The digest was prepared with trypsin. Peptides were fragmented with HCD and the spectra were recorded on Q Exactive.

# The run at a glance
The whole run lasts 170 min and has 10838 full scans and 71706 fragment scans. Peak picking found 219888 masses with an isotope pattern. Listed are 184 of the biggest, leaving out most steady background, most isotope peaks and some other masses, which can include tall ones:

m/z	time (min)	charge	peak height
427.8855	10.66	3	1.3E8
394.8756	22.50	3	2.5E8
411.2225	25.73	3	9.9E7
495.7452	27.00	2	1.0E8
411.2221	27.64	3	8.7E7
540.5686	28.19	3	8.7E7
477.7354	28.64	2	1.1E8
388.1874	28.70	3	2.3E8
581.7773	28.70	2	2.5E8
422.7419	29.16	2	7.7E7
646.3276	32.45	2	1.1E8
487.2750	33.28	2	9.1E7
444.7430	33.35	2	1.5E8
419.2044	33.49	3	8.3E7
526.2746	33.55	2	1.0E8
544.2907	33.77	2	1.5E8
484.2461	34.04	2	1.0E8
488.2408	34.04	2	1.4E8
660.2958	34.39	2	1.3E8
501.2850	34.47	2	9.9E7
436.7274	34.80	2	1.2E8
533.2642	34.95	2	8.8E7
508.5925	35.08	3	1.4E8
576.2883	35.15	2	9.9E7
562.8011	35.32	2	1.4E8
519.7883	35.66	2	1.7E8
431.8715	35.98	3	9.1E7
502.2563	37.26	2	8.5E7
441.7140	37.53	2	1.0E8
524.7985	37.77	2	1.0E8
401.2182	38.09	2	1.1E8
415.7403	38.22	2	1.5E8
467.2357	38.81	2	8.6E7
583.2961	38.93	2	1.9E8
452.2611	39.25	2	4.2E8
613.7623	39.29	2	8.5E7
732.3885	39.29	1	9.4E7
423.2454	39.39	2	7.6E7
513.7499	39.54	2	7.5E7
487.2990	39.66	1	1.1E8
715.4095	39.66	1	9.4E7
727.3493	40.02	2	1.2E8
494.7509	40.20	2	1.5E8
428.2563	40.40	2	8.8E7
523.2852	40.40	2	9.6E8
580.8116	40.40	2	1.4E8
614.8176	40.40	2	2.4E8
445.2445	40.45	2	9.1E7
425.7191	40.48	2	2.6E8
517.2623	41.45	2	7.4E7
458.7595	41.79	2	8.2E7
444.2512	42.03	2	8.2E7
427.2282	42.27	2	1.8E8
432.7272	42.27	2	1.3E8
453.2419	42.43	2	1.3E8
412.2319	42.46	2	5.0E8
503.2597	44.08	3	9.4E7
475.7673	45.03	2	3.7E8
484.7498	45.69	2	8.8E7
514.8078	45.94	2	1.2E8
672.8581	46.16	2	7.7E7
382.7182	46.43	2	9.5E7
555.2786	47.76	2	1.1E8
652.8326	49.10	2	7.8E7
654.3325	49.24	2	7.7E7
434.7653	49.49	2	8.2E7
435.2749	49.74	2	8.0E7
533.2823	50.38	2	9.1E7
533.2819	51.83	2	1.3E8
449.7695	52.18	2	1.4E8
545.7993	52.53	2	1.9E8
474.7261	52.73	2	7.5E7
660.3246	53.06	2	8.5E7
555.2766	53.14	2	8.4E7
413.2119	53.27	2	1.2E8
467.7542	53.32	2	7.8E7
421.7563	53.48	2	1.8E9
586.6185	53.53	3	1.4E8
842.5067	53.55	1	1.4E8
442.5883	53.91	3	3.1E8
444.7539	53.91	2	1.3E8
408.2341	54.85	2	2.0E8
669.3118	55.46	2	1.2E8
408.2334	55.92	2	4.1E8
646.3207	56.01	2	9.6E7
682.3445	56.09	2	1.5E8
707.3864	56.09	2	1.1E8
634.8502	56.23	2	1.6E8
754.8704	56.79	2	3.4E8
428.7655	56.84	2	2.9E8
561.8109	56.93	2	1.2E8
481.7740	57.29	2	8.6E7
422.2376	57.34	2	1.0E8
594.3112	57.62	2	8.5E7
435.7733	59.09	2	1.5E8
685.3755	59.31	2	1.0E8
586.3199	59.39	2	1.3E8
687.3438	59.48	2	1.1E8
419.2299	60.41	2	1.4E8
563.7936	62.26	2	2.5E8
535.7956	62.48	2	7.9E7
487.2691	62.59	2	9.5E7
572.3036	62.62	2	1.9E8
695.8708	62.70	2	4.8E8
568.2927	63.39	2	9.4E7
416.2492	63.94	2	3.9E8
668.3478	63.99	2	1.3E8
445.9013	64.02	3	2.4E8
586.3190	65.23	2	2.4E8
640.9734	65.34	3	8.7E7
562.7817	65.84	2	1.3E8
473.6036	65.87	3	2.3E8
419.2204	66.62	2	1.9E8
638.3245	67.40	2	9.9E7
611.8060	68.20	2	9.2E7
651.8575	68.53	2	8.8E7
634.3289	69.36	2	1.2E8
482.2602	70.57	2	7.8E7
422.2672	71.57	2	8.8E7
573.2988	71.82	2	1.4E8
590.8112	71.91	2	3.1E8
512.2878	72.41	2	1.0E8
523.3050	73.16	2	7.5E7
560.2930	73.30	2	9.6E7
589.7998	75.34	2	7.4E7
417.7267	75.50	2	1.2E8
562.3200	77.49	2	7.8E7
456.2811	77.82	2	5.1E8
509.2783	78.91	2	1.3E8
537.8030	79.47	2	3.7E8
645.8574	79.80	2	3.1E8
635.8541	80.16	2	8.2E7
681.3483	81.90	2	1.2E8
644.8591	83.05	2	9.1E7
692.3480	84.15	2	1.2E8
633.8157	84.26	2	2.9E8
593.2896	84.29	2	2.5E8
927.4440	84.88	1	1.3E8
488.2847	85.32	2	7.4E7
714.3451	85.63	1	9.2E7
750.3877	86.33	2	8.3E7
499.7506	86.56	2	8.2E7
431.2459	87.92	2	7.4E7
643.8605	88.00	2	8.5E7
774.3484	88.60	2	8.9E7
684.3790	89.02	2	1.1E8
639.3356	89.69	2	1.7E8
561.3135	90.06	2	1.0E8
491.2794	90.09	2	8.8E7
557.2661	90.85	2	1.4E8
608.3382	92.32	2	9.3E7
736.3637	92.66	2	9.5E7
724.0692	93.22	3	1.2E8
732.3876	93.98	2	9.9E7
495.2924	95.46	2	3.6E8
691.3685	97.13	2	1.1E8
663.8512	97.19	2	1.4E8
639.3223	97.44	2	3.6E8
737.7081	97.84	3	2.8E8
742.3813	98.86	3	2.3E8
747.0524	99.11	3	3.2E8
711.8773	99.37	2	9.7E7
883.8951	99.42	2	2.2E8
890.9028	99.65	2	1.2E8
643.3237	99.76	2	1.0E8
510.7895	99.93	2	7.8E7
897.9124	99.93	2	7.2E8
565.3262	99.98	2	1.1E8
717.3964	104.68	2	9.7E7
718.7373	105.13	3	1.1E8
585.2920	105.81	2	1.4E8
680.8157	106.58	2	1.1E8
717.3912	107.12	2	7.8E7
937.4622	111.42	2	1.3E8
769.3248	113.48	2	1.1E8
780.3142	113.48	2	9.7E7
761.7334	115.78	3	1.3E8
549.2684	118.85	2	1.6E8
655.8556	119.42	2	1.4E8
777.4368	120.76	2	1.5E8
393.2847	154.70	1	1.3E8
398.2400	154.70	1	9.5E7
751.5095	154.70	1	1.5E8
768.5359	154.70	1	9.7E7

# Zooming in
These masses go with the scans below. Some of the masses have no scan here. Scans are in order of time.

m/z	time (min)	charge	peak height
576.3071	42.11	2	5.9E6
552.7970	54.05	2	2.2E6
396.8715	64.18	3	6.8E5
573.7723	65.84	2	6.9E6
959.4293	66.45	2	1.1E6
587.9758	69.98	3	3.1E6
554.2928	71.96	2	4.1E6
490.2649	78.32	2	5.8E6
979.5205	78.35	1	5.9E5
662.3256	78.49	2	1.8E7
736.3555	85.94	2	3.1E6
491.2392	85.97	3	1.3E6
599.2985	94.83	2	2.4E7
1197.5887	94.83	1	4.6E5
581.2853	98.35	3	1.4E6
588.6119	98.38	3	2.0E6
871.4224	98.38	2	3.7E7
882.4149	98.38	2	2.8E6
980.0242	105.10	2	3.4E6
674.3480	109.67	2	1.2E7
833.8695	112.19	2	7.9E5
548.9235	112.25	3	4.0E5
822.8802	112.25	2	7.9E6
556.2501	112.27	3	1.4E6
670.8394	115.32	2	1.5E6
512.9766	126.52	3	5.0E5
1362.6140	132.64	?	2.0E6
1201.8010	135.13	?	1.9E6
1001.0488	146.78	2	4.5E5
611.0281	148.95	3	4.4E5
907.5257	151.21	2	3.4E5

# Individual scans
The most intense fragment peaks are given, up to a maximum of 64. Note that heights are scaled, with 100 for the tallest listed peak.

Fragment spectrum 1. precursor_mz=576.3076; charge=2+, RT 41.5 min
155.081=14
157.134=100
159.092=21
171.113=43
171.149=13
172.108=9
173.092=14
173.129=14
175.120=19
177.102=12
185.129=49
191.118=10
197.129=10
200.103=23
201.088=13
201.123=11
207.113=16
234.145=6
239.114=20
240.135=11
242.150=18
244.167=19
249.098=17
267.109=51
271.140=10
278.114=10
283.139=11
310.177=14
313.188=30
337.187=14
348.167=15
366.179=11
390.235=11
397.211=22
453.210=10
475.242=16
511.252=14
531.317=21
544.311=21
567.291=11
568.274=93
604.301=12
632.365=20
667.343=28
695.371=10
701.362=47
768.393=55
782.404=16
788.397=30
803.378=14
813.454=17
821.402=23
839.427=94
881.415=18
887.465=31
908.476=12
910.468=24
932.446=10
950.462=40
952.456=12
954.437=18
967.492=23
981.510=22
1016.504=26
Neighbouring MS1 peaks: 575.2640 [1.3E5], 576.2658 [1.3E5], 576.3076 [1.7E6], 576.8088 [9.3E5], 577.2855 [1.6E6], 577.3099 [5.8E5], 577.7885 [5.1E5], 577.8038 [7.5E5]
Annotated peaks:
310.177	y2
397.211	y3
511.252	y4
568.274	y5
667.343	y6
768.393	y7
839.427	y8
967.492	y9
185.129	b2
313.188	b3
950.462	y9-17
475.242	y9-18^2+
157.134	a2
155.081	internal AT-18
172.108	internal QA-28
173.092	internal AT
173.129	internal TV-28
200.103	internal QA
201.123	internal TV
242.150	internal LQ
271.140	internal VGN
Leading candidate: ALQATVGNSYK [98%]

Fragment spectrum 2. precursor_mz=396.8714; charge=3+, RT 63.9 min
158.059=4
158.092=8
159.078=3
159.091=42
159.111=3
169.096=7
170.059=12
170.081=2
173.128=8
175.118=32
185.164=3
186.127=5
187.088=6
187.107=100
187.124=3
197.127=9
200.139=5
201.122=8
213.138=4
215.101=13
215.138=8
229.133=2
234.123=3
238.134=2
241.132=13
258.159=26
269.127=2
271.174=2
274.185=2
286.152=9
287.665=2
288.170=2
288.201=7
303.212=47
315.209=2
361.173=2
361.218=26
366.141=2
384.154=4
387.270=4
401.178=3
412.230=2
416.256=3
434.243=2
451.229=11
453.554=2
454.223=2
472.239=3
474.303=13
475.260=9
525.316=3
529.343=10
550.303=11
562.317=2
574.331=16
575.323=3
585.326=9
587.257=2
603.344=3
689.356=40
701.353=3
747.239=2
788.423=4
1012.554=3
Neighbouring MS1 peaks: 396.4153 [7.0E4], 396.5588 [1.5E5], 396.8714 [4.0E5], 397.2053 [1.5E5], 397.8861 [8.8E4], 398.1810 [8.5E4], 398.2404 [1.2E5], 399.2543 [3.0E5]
Annotated peaks:
175.118	y1
303.212	y2
475.260	y4
238.134	y4^2+
574.331	y5
287.665	y5^2+
689.356	y6
788.423	y7
215.101	b2
401.178	b3
158.092	y1-17
187.107	a2
258.159	internal VW-28
286.152	internal VW
159.091	immonium W
Leading candidate: DVWVDVGDKR [99%]

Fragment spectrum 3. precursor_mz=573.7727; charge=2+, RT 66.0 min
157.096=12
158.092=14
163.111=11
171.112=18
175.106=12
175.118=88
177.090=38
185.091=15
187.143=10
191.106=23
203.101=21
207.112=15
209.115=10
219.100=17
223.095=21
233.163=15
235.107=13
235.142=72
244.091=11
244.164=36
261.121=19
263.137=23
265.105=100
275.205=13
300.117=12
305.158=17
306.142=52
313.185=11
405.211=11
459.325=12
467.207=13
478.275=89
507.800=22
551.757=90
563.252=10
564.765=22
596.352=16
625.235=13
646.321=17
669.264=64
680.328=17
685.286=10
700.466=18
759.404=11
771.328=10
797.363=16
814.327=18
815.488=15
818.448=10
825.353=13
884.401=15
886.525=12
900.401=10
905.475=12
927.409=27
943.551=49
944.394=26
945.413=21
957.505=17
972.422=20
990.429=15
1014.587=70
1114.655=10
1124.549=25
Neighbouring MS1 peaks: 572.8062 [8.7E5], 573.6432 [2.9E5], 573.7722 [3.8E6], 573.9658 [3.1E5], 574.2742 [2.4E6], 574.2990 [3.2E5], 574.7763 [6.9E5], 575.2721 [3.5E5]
Annotated peaks:
175.118	y1
478.275	y4
680.328	y6
203.101	b2
467.207	b4
669.264	b6
825.353	b8
972.422	b9
158.092	y1-17
305.158	y2-17
814.327	y7-17
927.409	y8-17
185.091	b2-18
175.106	a2
797.363	a8
564.765	parent-18^2+
Leading candidate: TTLESDGVFR with a sodium ion in place of a proton (+21.982 Da) (unlocalised) [90%]

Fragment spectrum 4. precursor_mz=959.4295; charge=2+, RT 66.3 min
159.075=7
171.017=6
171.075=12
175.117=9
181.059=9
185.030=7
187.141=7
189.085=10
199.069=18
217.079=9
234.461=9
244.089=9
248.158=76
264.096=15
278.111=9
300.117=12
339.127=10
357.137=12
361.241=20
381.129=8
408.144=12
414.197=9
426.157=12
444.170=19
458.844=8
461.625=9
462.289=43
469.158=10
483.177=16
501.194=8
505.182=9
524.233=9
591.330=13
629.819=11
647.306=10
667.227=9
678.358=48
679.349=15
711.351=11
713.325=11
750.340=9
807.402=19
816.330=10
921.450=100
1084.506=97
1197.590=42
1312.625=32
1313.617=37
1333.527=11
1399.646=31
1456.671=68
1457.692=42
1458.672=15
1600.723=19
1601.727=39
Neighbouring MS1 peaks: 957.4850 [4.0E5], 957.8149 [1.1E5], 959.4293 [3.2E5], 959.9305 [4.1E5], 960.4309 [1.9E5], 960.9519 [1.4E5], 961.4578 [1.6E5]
Annotated peaks:
248.158	y2
361.241	y3
462.289	y4
591.330	y5
678.358	y6
807.402	y7
921.450	y8
1084.506	y9
1197.590	y10
1312.625	y11
1399.646	y12
1456.671	y13
1600.723	y15
217.079	b2
199.069	b2-18
300.117	b3-18
357.137	b4-18
444.170	b5-18
501.194	b6-18
816.330	b9-18
189.085	a2
159.075	internal TG
244.089	internal NE
278.111	internal YN
Leading candidate: ESTGSGSDLYNESETITK [99%]

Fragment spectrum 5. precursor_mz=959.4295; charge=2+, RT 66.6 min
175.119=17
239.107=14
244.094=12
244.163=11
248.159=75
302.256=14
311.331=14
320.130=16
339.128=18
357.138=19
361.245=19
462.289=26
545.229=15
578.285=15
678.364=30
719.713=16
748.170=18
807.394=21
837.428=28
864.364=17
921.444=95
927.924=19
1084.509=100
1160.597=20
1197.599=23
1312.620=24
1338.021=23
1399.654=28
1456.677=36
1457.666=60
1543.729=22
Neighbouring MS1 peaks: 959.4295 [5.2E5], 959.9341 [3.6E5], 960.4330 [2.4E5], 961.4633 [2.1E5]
The same precursor as scan 4 and at about the same time. Recurring here: that scan's y4, y6, y8, y9, y10, y11, y12 and y13.
Annotated peaks:
248.159	y2
361.245	y3
462.289	y4
678.364	y6
921.444	y8
1084.509	y9
1197.599	y10
1312.620	y11
1399.654	y12
1456.677	y13
357.138	b4-18
Leading candidate: ESTGSGSDLYNESETITK [99%]

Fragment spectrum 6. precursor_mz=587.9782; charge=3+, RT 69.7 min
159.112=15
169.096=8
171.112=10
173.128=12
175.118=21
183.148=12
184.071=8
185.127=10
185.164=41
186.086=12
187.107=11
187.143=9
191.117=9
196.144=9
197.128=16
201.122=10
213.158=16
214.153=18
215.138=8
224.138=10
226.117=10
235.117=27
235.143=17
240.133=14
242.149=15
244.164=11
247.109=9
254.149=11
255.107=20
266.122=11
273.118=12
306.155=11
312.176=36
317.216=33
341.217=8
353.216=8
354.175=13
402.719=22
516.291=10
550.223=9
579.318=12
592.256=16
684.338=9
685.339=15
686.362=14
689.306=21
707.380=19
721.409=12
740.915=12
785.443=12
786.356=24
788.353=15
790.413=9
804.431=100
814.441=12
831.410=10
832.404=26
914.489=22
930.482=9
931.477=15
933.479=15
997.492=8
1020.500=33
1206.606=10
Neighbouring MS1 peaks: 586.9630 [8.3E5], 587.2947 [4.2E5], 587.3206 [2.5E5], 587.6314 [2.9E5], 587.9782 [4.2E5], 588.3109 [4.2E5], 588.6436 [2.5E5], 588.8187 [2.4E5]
Annotated peaks:
244.164	y2
707.380	y6
804.431	y7
402.719	y7^2+
933.479	y8
1020.500	y9
186.086	b3
242.149	internal AAV
Leading candidate: AGGTVLAAVSEPGSYRPK with an M+2 precursor [70%]

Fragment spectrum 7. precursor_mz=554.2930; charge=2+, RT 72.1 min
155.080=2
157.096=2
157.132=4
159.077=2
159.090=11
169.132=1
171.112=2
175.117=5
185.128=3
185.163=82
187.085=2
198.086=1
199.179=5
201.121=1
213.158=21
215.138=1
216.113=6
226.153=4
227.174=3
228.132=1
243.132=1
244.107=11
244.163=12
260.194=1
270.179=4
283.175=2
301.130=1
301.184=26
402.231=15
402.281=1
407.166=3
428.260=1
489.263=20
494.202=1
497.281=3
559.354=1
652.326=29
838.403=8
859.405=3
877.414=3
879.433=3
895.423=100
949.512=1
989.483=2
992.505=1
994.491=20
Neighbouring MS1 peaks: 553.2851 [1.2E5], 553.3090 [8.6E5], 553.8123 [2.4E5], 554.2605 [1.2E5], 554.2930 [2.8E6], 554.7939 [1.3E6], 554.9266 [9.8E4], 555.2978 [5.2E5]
Annotated peaks:
244.163	y2
301.184	y3
402.231	y4
489.263	y5
652.326	y6
838.403	y7
895.423	y8
994.491	y9
213.158	b2
270.179	b3
226.153	y2-18
283.175	y3-18
877.414	y8-18
185.163	a2
155.080	internal GP
157.096	internal VG
159.077	internal TG
216.113	internal GW-28
244.107	internal GW
407.166	internal GWY
494.202	internal GWYS
159.090	immonium W
Leading candidate: IVGWYSTGPK [99%]

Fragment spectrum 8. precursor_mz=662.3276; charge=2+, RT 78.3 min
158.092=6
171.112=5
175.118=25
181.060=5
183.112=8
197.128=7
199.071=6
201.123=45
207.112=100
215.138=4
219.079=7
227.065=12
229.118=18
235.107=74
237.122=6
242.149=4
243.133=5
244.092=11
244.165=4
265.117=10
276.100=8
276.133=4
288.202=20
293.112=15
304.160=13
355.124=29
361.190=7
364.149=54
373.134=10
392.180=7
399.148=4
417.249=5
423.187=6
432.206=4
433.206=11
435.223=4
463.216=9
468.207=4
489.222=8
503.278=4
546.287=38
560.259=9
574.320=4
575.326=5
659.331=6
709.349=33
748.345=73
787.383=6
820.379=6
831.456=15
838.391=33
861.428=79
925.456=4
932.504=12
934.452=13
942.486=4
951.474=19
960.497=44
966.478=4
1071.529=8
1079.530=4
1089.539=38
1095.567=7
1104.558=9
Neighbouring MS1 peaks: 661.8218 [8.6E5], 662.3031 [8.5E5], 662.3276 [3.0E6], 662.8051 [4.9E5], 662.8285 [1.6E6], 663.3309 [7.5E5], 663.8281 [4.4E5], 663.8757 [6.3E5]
Annotated peaks:
175.118	y1
288.202	y2
417.249	y3
546.287	y4
748.345	y6
861.428	y7
960.497	y8
1089.539	y9
235.107	b2
364.149	b3
463.216	b4
158.092	y1-17
942.486	y8-18
1071.529	y9-18
207.112	a2
435.223	a4
183.112	internal LS-18
201.123	internal LS
215.138	internal EL-28
229.118	internal EV
243.133	internal EL
265.117	internal YE-28
293.112	internal YE
392.180	internal YEV
Leading candidate: AYEVLSDEELR [99%]
Likely co-fragmented peptide: EDQLEYLEER [z=2] - y2 304.160, b3 373.134, y3 433.206, y5 709.349, y6 838.391, y7 951.474, y8 1079.530

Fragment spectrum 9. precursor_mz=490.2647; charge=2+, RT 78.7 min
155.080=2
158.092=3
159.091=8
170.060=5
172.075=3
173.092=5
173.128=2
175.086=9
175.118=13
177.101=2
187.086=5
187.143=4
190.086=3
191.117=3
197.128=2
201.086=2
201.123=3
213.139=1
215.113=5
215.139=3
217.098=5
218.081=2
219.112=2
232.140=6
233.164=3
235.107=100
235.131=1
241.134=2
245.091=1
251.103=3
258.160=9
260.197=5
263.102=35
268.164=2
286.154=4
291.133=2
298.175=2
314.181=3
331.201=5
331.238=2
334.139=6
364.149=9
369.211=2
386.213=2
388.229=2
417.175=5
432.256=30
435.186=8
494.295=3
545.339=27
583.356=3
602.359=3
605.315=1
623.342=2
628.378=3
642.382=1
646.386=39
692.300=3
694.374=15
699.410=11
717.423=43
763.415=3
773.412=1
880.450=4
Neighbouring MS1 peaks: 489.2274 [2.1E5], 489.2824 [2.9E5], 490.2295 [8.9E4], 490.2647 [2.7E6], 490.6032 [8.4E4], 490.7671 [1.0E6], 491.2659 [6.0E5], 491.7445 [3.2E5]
Annotated peaks:
175.118	y1
232.140	y2
432.256	y4
545.339	y5
646.386	y6
717.423	y7
263.102	b2
334.139	b3
435.186	b4
158.092	y1-17
215.113	y2-17
314.181	y3-17
628.378	y6-18
699.410	y7-18
245.091	b2-18
417.175	b4-18
235.107	a2
155.080	internal AT-18
173.092	internal AT
173.128	internal TV-28
187.143	internal TL-28
191.117	internal FA-28
197.128	internal TL-18
201.123	internal TV
215.139	internal TL
219.112	internal FA
Leading candidate: DFATLTVGR [99%]

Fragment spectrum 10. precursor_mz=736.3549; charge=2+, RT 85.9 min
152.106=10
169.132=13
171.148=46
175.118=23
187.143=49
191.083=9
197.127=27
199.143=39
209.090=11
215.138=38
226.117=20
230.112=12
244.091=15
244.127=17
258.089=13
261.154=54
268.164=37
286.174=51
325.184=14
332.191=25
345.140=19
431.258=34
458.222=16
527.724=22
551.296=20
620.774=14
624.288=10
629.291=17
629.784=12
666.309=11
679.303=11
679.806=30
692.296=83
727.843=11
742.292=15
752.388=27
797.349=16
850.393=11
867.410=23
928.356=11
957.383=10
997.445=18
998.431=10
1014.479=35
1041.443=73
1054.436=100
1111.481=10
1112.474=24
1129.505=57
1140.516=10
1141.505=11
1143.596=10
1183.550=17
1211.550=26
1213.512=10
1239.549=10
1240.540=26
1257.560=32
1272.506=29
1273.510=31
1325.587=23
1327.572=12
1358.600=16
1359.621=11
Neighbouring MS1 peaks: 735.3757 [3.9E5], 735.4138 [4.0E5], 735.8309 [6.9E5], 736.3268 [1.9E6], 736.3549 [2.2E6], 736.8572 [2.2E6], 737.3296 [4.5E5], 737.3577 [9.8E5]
Annotated peaks:
261.154	y2
332.191	y3
431.258	y4
752.388	y7
867.410	y8
1014.479	y9
1129.505	y10
1257.560	y11
629.291	y11^2+
1358.600	y12
679.806	y12^2+
215.138	b2
458.222	b4
1041.443	b9
1140.516	b10
1211.550	b11
1325.587	b12
244.127	y2-17
850.393	y8-17
997.445	y9-17
1112.474	y10-17
1239.549	y11-18
1240.540	y11-17
620.774	y11-17^2+
197.127	b2-18
325.184	b3-18
187.143	a2
1183.550	a11
727.843	parent-17^2+
230.112	internal TQ
244.091	internal QD
345.140	internal TQD
Leading candidate: LTQDFDALDVANK and a sodium ion in place of a proton (+21.982 Da), position not fixed by the fragments [90%]

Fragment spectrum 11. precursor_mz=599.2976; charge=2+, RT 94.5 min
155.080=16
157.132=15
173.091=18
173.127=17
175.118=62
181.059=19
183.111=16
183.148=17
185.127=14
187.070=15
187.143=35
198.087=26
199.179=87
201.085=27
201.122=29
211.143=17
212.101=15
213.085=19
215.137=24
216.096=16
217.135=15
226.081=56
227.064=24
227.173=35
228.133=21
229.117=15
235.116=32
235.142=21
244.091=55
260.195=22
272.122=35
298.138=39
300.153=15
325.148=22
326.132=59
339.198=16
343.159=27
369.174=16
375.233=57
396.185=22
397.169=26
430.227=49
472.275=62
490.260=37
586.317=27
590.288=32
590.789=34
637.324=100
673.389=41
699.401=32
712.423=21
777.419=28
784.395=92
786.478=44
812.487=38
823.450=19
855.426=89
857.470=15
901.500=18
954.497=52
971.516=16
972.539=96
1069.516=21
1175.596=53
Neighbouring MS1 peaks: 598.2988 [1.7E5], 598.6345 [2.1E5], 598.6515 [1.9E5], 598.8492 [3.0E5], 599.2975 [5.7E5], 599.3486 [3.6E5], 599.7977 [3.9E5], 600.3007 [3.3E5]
Annotated peaks:
175.118	y1
375.233	y3
490.260	y4
637.324	y5
784.395	y6
855.426	y7
954.497	y8
1069.516	y9
244.091	b2
343.159	b3
226.081	b2-18
227.064	b2-17
325.148	b3-18
326.132	b3-17
396.185	b4-18
397.169	b4-17
216.096	a2
590.288	parent-18^2+
173.127	internal TV-28
183.111	internal TV-18
201.122	internal TV
590.789	parent-18^2+ 13C
Leading candidate: QDVAFFDTVR [99%]

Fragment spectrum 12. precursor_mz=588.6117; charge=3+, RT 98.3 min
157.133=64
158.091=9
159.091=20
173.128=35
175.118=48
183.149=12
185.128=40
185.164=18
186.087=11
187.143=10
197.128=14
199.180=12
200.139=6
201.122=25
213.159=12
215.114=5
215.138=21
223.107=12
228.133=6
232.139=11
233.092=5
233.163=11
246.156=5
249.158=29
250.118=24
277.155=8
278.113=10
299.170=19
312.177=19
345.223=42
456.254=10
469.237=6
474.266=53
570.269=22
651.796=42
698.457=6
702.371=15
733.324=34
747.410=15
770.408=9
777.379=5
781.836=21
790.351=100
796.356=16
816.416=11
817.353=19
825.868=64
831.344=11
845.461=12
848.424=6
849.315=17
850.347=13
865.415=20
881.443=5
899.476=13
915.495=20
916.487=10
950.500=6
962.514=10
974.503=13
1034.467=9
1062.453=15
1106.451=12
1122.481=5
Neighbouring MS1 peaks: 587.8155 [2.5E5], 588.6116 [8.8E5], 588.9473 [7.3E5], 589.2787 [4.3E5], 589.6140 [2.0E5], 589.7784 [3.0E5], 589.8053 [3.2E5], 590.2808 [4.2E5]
Annotated peaks:
175.118	y1
232.139	y2
345.223	y3
474.266	y4
702.371	y6
816.416	y7
570.269	y10^2+
651.796	y11^2+
733.324	y12^2+
790.351	y13^2+
825.868	y14^2+
185.128	b2
299.170	b3
1062.453	b9
158.091	y1-17
215.114	y2-17
456.254	y4-18
781.836	y13-17^2+
817.353	y14-17^2+
157.133	a2
186.087	internal AN
200.139	internal NI-28
228.133	internal NI
250.118	internal NY-28
278.113	internal NY
Leading candidate: LANYYSDVNIDEIGR plus a sodium ion in place of a proton (+21.982 Da), site not determined [90%]

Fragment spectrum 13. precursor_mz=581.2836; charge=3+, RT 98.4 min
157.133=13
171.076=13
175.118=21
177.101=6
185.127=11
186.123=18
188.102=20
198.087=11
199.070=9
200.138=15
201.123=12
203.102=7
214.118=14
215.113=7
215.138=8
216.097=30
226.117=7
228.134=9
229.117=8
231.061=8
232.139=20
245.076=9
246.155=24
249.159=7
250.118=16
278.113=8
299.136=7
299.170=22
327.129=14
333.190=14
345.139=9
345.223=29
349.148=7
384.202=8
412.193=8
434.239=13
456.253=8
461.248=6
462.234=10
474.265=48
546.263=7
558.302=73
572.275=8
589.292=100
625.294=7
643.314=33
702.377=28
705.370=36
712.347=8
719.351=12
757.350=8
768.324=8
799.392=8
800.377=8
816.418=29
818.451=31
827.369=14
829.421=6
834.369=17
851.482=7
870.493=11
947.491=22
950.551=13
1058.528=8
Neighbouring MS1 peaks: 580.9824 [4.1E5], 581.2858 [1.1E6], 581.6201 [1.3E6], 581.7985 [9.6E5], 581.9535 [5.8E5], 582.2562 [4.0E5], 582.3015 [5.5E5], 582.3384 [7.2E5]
Against scan 12, the neutral mass is about 21.98 Da lighter. Recurring here: scan 12's b2, b3, y1, y2, y3, y4, y6 and y7.
Annotated peaks:
175.118	y1
232.139	y2
345.223	y3
474.265	y4
589.292	y5
702.377	y6
816.418	y7
185.127	b2
299.170	b3
462.234	b4
625.294	b5
215.113	y2-17
456.253	y4-18
799.392	y7-17
157.133	a2
434.239	a4
349.148	internal ANY
Leading candidate: LANYYSDVNIDEIGR [99%]

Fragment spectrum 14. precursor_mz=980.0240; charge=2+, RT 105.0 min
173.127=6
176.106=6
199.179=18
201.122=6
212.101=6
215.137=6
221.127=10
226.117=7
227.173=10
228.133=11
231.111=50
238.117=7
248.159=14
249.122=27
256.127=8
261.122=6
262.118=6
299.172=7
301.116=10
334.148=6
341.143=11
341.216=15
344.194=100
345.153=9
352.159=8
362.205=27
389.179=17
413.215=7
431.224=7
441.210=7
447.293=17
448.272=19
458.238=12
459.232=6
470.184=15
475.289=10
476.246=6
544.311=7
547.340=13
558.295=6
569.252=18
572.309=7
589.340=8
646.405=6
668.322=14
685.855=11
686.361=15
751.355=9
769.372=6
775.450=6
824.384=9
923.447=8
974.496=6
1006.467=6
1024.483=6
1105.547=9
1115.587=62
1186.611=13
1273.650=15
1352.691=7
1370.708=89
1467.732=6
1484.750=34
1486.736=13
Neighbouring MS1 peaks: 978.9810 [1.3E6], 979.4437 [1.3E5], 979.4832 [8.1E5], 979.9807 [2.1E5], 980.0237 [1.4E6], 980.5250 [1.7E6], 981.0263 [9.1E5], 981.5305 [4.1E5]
Annotated peaks: nothing assigned
Leading candidate: unidentified

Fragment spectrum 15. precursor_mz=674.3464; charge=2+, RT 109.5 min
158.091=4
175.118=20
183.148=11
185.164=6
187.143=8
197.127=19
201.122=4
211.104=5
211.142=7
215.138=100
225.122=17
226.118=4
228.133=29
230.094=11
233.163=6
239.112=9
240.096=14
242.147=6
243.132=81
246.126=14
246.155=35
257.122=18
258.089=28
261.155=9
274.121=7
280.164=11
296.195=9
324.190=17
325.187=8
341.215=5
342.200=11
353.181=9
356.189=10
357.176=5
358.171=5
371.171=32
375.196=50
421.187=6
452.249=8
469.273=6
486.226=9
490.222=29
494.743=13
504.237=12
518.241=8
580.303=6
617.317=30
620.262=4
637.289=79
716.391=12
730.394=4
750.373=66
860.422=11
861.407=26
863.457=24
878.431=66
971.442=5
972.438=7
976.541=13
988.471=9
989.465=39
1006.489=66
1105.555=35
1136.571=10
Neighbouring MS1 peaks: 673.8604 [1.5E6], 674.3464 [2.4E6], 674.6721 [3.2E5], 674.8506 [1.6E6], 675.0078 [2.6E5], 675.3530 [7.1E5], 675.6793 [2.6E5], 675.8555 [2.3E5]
Annotated peaks:
175.118	y1
246.155	y2
375.196	y3
490.222	y4
637.289	y5
750.373	y6
878.431	y7
1006.489	y8
1105.555	y9
243.132	b2
342.200	b3
158.091	y1-17
358.171	y3-17
620.262	y5-17
860.422	y7-18
861.407	y7-17
988.471	y8-18
989.465	y8-17
494.743	y8-18^2+
225.122	b2-18
324.190	b3-18
452.249	b4-18
580.303	b5-18
215.138	a2
228.133	internal VQ
242.147	internal QI
257.122	internal QQ
341.215	internal LVQ
356.189	internal VQQ
469.273	internal LVQQ
Leading candidate: ELVQQIFDEAR [99%]
Likely co-fragmented peptide: LPC[Carbamidomethyl]IFVIENNK [z=2] - b2 211.142, y2 261.155, b3 371.171, y4 504.237, y5 617.317, y6 716.391, b6 730.394, y7 863.457, y8 976.541, y9 1136.571

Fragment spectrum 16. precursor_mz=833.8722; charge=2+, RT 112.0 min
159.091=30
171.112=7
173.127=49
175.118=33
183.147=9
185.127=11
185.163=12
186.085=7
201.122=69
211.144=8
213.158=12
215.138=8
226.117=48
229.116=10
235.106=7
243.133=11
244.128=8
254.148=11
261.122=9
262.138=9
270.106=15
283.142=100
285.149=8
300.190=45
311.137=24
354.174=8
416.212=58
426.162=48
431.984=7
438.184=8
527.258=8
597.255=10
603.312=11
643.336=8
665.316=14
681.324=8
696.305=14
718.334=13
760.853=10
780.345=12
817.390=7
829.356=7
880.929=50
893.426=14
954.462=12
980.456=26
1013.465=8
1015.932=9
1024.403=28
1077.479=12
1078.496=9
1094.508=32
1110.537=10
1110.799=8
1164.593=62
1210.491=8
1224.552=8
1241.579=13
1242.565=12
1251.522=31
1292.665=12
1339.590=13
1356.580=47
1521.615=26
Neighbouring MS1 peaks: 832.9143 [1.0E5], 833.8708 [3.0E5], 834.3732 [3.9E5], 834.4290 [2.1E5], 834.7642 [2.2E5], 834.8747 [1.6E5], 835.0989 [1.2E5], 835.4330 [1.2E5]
Annotated peaks:
262.138	y2
416.212	y4
780.345	y7
893.426	y8
980.456	y9
1094.508	y10
1241.579	y11
1356.580	y12
311.137	b2
426.162	b3
1251.522	b10
244.128	y2-18
1077.479	y10-17
1224.552	y11-17
1339.590	y12-17
283.142	a2
270.106	internal PGD
Leading candidate: FYDFNSLNVEPGDK plus a sodium ion in place of a proton (+21.982 Da), site not determined [90%]

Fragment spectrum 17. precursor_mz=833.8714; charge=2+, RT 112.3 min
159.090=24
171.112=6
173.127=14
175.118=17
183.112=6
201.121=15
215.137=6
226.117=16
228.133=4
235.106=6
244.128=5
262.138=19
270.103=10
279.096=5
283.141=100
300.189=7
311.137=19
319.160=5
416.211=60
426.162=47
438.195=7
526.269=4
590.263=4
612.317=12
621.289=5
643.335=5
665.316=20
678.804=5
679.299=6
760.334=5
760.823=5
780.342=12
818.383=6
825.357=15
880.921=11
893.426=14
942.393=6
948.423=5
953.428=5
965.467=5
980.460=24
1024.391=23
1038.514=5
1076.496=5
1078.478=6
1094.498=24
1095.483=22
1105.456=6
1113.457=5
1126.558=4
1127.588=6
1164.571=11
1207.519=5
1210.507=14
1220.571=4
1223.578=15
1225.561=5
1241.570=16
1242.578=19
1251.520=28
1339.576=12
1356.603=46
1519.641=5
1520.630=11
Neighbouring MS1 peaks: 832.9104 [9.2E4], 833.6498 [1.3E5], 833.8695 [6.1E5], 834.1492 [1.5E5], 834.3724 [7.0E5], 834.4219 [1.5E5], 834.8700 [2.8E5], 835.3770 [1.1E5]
Same precursor as scan 16 and at about the same time. Shared peaks include scan 16's y2, y4, y7, y8, y9, y10, y11 and y12.
Annotated peaks:
262.138	y2
319.160	y3
416.211	y4
780.342	y7
893.426	y8
980.460	y9
1094.498	y10
1241.570	y11
621.289	y11^2+
1356.603	y12
678.804	y12^2+
760.334	y13^2+
311.137	b2
426.162	b3
1251.520	b10
1520.630	b13
244.128	y2-18
1076.496	y10-18
1339.576	y12-17
283.141	a2
825.357	parent-17^2+
173.127	internal SL-28
183.112	internal SL-18
201.121	internal SL
228.133	internal LN
279.096	internal YD
1242.578	y11 13C
Leading candidate: FYDFNSLNVEPGDK with a sodium ion in place of a proton (+21.982 Da) (unlocalised) [90%]

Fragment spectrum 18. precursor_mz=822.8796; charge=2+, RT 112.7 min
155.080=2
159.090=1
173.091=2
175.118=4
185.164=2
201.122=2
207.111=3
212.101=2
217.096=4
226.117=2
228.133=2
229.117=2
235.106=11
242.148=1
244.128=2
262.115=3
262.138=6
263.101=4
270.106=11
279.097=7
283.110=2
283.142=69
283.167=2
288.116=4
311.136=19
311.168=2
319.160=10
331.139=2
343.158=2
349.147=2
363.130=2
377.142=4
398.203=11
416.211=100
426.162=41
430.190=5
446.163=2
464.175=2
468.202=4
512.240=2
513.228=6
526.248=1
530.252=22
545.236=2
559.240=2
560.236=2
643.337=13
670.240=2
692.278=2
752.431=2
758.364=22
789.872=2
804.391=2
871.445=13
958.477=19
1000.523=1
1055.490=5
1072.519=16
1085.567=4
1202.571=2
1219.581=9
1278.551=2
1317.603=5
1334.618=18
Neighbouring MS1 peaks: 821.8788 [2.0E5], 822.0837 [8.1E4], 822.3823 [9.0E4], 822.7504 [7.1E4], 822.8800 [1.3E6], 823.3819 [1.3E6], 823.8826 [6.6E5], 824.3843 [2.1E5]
Compared with scan 17, the neutral mass is about 21.98 Da lighter. Shared peaks include scan 17's b2, b3, y2, y3 and y4. Shifted by that mass: that scan's y7 to 758.364, y8 to 871.445, y9 to 958.477, y10 to 1072.519, y11 to 1219.581.
Annotated peaks:
262.138	y2
319.160	y3
416.211	y4
758.364	y7
871.445	y8
958.477	y9
1072.519	y10
1219.581	y11
1334.618	y12
311.136	b2
426.162	b3
244.128	y2-18
398.203	y4-18
1055.490	y10-17
1202.571	y11-17
670.240	b5-17
283.142	a2
155.080	internal PG
201.122	internal SL
228.133	internal LN
229.117	internal VE
235.106	internal DF-28
262.115	internal FN
263.101	internal DF
270.106	internal PGD
279.097	internal YD
331.139	internal FNS-18
343.158	internal NVE
349.147	internal FNS
377.142	internal DFN
464.175	internal DFNS
Leading candidate: FYDFNSLNVEPGDK [99%]

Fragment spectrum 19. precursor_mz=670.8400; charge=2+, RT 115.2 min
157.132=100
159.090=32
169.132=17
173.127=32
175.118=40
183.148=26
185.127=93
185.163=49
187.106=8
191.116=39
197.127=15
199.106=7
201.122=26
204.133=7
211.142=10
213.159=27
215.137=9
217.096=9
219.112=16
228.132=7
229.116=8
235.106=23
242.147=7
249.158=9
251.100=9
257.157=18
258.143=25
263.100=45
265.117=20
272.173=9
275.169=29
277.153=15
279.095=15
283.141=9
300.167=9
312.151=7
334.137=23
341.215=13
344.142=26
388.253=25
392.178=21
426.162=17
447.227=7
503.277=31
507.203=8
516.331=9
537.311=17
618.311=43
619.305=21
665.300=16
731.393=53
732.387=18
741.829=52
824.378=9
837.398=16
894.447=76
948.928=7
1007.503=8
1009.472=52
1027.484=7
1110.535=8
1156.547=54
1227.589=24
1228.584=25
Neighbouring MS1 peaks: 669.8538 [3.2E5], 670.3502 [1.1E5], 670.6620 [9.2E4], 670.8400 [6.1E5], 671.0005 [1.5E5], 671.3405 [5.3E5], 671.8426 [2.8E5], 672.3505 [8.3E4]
Annotated peaks:
275.169	y2
388.253	y3
503.277	y4
618.311	y5
731.393	y6
894.447	y7
1009.472	y8
1156.547	y9
1227.589	y10
185.127	b2
447.227	b4
257.157	y2-18
258.143	y2-17
157.132	a2
191.116	internal AF-28
201.122	internal LD-28
219.112	internal AF
229.116	internal LD
235.106	internal FD-28
242.147	internal LQ
249.158	internal YL-28
251.100	internal DY-28
263.100	internal FD
277.153	internal YL
279.095	internal DY
334.137	internal AFD
344.142	internal LDD
392.178	internal DYL
426.162	internal FDY
507.203	internal DYLD
1228.584	y10 13C
Leading candidate: LAFDYLDDLQK [99%]

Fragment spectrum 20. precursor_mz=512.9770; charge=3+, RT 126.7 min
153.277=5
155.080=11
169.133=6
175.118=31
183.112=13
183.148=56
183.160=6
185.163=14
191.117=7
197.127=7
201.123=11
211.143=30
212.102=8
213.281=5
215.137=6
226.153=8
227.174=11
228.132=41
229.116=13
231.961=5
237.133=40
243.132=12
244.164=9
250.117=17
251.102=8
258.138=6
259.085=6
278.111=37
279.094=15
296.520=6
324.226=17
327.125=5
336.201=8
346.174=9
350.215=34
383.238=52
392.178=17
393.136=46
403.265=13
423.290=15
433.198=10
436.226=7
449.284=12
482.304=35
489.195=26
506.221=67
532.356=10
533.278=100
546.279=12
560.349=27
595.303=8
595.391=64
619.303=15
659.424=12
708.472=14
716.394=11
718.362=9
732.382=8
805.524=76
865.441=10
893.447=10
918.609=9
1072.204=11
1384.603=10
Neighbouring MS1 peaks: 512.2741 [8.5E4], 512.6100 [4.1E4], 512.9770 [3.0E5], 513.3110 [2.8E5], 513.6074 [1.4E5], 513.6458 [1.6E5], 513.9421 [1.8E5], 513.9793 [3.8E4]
Annotated peaks:
383.238	y3
482.304	y4
595.391	y5
708.472	y6
805.524	y7
403.265	y7^2+
918.609	y8
228.132	b2
506.221	b4
619.303	b5
732.382	b6
489.195	b4-17
324.226	internal ILP
336.201	internal VHV
350.215	internal IVH
392.178	internal YDI
393.136	internal NYD
423.290	internal PIIV
449.284	internal IVHV
560.349	internal PIIVH
659.424	internal PIIVHV
Leading candidate: INYDILPIIVHVK [99%]

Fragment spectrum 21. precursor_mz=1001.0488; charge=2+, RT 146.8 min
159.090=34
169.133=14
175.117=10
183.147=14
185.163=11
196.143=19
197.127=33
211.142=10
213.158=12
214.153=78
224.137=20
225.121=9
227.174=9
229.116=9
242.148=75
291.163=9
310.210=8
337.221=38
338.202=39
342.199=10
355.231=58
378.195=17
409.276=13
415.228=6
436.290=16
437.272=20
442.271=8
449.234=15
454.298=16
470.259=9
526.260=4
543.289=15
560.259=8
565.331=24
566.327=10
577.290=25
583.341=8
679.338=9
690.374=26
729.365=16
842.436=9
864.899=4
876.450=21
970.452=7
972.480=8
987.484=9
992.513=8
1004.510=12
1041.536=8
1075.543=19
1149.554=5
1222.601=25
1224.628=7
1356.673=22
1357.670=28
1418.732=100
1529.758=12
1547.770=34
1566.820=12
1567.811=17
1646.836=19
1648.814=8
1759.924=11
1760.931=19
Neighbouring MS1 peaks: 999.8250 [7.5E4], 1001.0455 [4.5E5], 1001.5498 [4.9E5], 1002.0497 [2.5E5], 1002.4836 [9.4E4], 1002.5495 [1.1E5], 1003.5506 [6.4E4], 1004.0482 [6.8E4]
Annotated peaks:
291.163	y3
378.195	y4
449.234	y5
577.290	y6
690.374	y7
876.450	y8
1004.510	y9
1075.543	y10
1222.601	y11
1418.732	y13
1547.770	y14
1646.836	y15
1759.924	y16
242.148	b2
355.231	b3
454.298	b4
583.341	b5
560.259	y6-17
987.484	y9-17
1529.758	y14-18
224.137	b2-18
225.121	b2-17
337.221	b3-18
338.202	b3-17
436.290	b4-18
437.272	b4-17
565.331	b5-18
214.153	a2
992.513	parent-17^2+
169.133	internal PV-28
185.163	internal LV-28
197.127	internal PV
213.158	internal LV
227.174	internal IL
229.116	internal VE
342.199	internal LVE
415.228	internal PVFA
543.289	internal PVFAQ
729.365	internal PVFAQW
159.090	immonium W
1760.931	y16 13C
Leading candidate: QILVEPVFAQWIQASSGK [90%]

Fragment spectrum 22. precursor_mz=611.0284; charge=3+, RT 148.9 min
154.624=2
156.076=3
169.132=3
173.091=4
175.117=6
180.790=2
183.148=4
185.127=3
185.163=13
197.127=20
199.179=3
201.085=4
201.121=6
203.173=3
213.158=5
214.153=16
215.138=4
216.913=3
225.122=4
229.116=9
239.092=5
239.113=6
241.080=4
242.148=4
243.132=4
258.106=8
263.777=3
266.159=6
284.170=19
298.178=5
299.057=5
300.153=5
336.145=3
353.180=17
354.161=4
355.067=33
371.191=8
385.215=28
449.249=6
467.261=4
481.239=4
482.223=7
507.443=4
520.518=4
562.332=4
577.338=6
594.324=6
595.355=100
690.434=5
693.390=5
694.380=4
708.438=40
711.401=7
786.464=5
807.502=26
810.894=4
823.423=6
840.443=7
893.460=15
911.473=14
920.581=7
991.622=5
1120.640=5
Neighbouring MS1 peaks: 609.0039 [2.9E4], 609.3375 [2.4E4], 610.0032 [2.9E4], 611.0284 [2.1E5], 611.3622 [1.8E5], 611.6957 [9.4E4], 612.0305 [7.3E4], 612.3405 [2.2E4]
Annotated peaks:
284.170	y2
385.215	y3
595.355	y5
298.178	y5^2+
708.438	y6
807.502	y7
920.581	y8
991.622	y9
242.148	b2
711.401	b6
840.443	b7
911.473	b8
266.159	y2-18
577.338	y5-18
690.434	y6-18
786.464	y14-18^2+
225.122	b2-17
353.180	b3-17
481.239	b4-18
482.223	b4-17
594.324	b5-18
693.390	b6-18
694.380	b6-17
823.423	b7-17
893.460	b8-18
214.153	a2
173.091	internal EA-28
185.127	internal AL
185.163	internal LV-28
197.127	internal LT-18
201.085	internal EA
201.121	internal VE-28
213.158	internal LV
215.138	internal LT
229.116	internal VE
239.113	internal TH
243.132	internal EL
258.106	internal QE
300.153	internal VEA
371.191	internal IQE
449.249	internal PLTH
Leading candidate: QIQELVEALVLPLTHK [98%]

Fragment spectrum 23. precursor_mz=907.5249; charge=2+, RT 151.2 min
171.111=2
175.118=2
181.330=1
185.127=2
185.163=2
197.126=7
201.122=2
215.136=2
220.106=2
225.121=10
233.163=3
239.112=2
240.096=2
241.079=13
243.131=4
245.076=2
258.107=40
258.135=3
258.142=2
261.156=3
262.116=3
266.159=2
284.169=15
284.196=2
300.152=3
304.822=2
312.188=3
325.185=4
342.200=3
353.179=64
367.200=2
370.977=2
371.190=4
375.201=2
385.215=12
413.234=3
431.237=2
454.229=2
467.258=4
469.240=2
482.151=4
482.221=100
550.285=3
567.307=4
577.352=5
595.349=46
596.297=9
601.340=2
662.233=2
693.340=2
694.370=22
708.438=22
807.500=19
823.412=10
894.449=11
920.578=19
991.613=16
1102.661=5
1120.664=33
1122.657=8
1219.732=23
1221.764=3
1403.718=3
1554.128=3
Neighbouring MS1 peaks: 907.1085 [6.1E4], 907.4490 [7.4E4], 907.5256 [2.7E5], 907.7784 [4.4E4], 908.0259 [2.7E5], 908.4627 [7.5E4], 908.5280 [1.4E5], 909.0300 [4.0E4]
Against scan 22, the neutral mass is about 17.03 Da lighter. Recurring here: that scan's y2, y3, y5, y6, y7, y8 and y9. Shifted by that mass: scan 22's b2 to 225.121, b6 to 694.370, b7 to 823.412, b8 to 894.449.
Annotated peaks:
284.169	y2
385.215	y3
595.349	y5
708.438	y6
807.500	y7
920.578	y8
991.613	y9
1120.664	y10
1219.732	y11
225.121	b2
353.179	b3
482.221	b4
694.370	b6
823.412	b7
894.449	b8
266.159	y2-18
1102.661	y10-18
197.126	a2
325.185	a3
454.229	a4
185.127	internal AL
215.136	internal LT
239.112	internal TH
240.096	internal QE-18
243.131	internal EL
258.107	internal QE
284.196	internal ALV
300.152	internal VEA
312.188	internal PLT
342.200	internal ELV
371.190	internal IQE
413.234	internal LVEA
Leading candidate: [Gln->pyro-Glu]-QIQELVEALVLPLTHK [99%]

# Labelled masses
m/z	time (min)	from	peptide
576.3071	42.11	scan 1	ALQATVGNSYK
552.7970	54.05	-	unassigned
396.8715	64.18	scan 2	DVWVDVGDKR
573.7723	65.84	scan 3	TTLESDGVFR + a sodium ion in place of a proton (+21.982 Da) (site open)
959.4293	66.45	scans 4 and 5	ESTGSGSDLYNESETITK
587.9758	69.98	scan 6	AGGTVLAAVSEPGSYRPK with an M+2 precursor (uncertain)
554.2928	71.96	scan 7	IVGWYSTGPK
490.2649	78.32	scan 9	DFATLTVGR
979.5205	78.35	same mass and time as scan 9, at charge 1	DFATLTVGR
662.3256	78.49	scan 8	AYEVLSDEELR
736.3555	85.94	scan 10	LTQDFDALDVANK plus a sodium ion in place of a proton (+21.982 Da), site not determined
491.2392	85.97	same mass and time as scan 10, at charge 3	LTQDFDALDVANK plus a sodium ion in place of a proton (+21.982 Da), site not determined
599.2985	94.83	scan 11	QDVAFFDTVR
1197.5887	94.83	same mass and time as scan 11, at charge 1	QDVAFFDTVR
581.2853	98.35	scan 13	LANYYSDVNIDEIGR
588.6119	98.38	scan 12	LANYYSDVNIDEIGR + a sodium ion in place of a proton (+21.982 Da) (site open)
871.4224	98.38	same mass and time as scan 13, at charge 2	LANYYSDVNIDEIGR
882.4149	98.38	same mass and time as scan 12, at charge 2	LANYYSDVNIDEIGR with a sodium ion in place of a proton (+21.982 Da) (unlocalised)
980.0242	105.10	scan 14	unassigned
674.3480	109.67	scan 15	ELVQQIFDEAR
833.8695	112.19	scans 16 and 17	FYDFNSLNVEPGDK plus a sodium ion in place of a proton (+21.982 Da), site not determined
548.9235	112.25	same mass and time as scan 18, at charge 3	FYDFNSLNVEPGDK
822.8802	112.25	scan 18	FYDFNSLNVEPGDK
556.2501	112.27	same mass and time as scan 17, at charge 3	FYDFNSLNVEPGDK with a sodium ion in place of a proton (+21.982 Da) (unlocalised)
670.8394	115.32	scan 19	LAFDYLDDLQK
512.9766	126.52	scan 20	INYDILPIIVHVK
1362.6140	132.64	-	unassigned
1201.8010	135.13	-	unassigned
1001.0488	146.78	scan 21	QILVEPVFAQWIQASSGK
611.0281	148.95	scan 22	QIQELVEALVLPLTHK
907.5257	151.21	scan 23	[Gln->pyro-Glu]-QIQELVEALVLPLTHK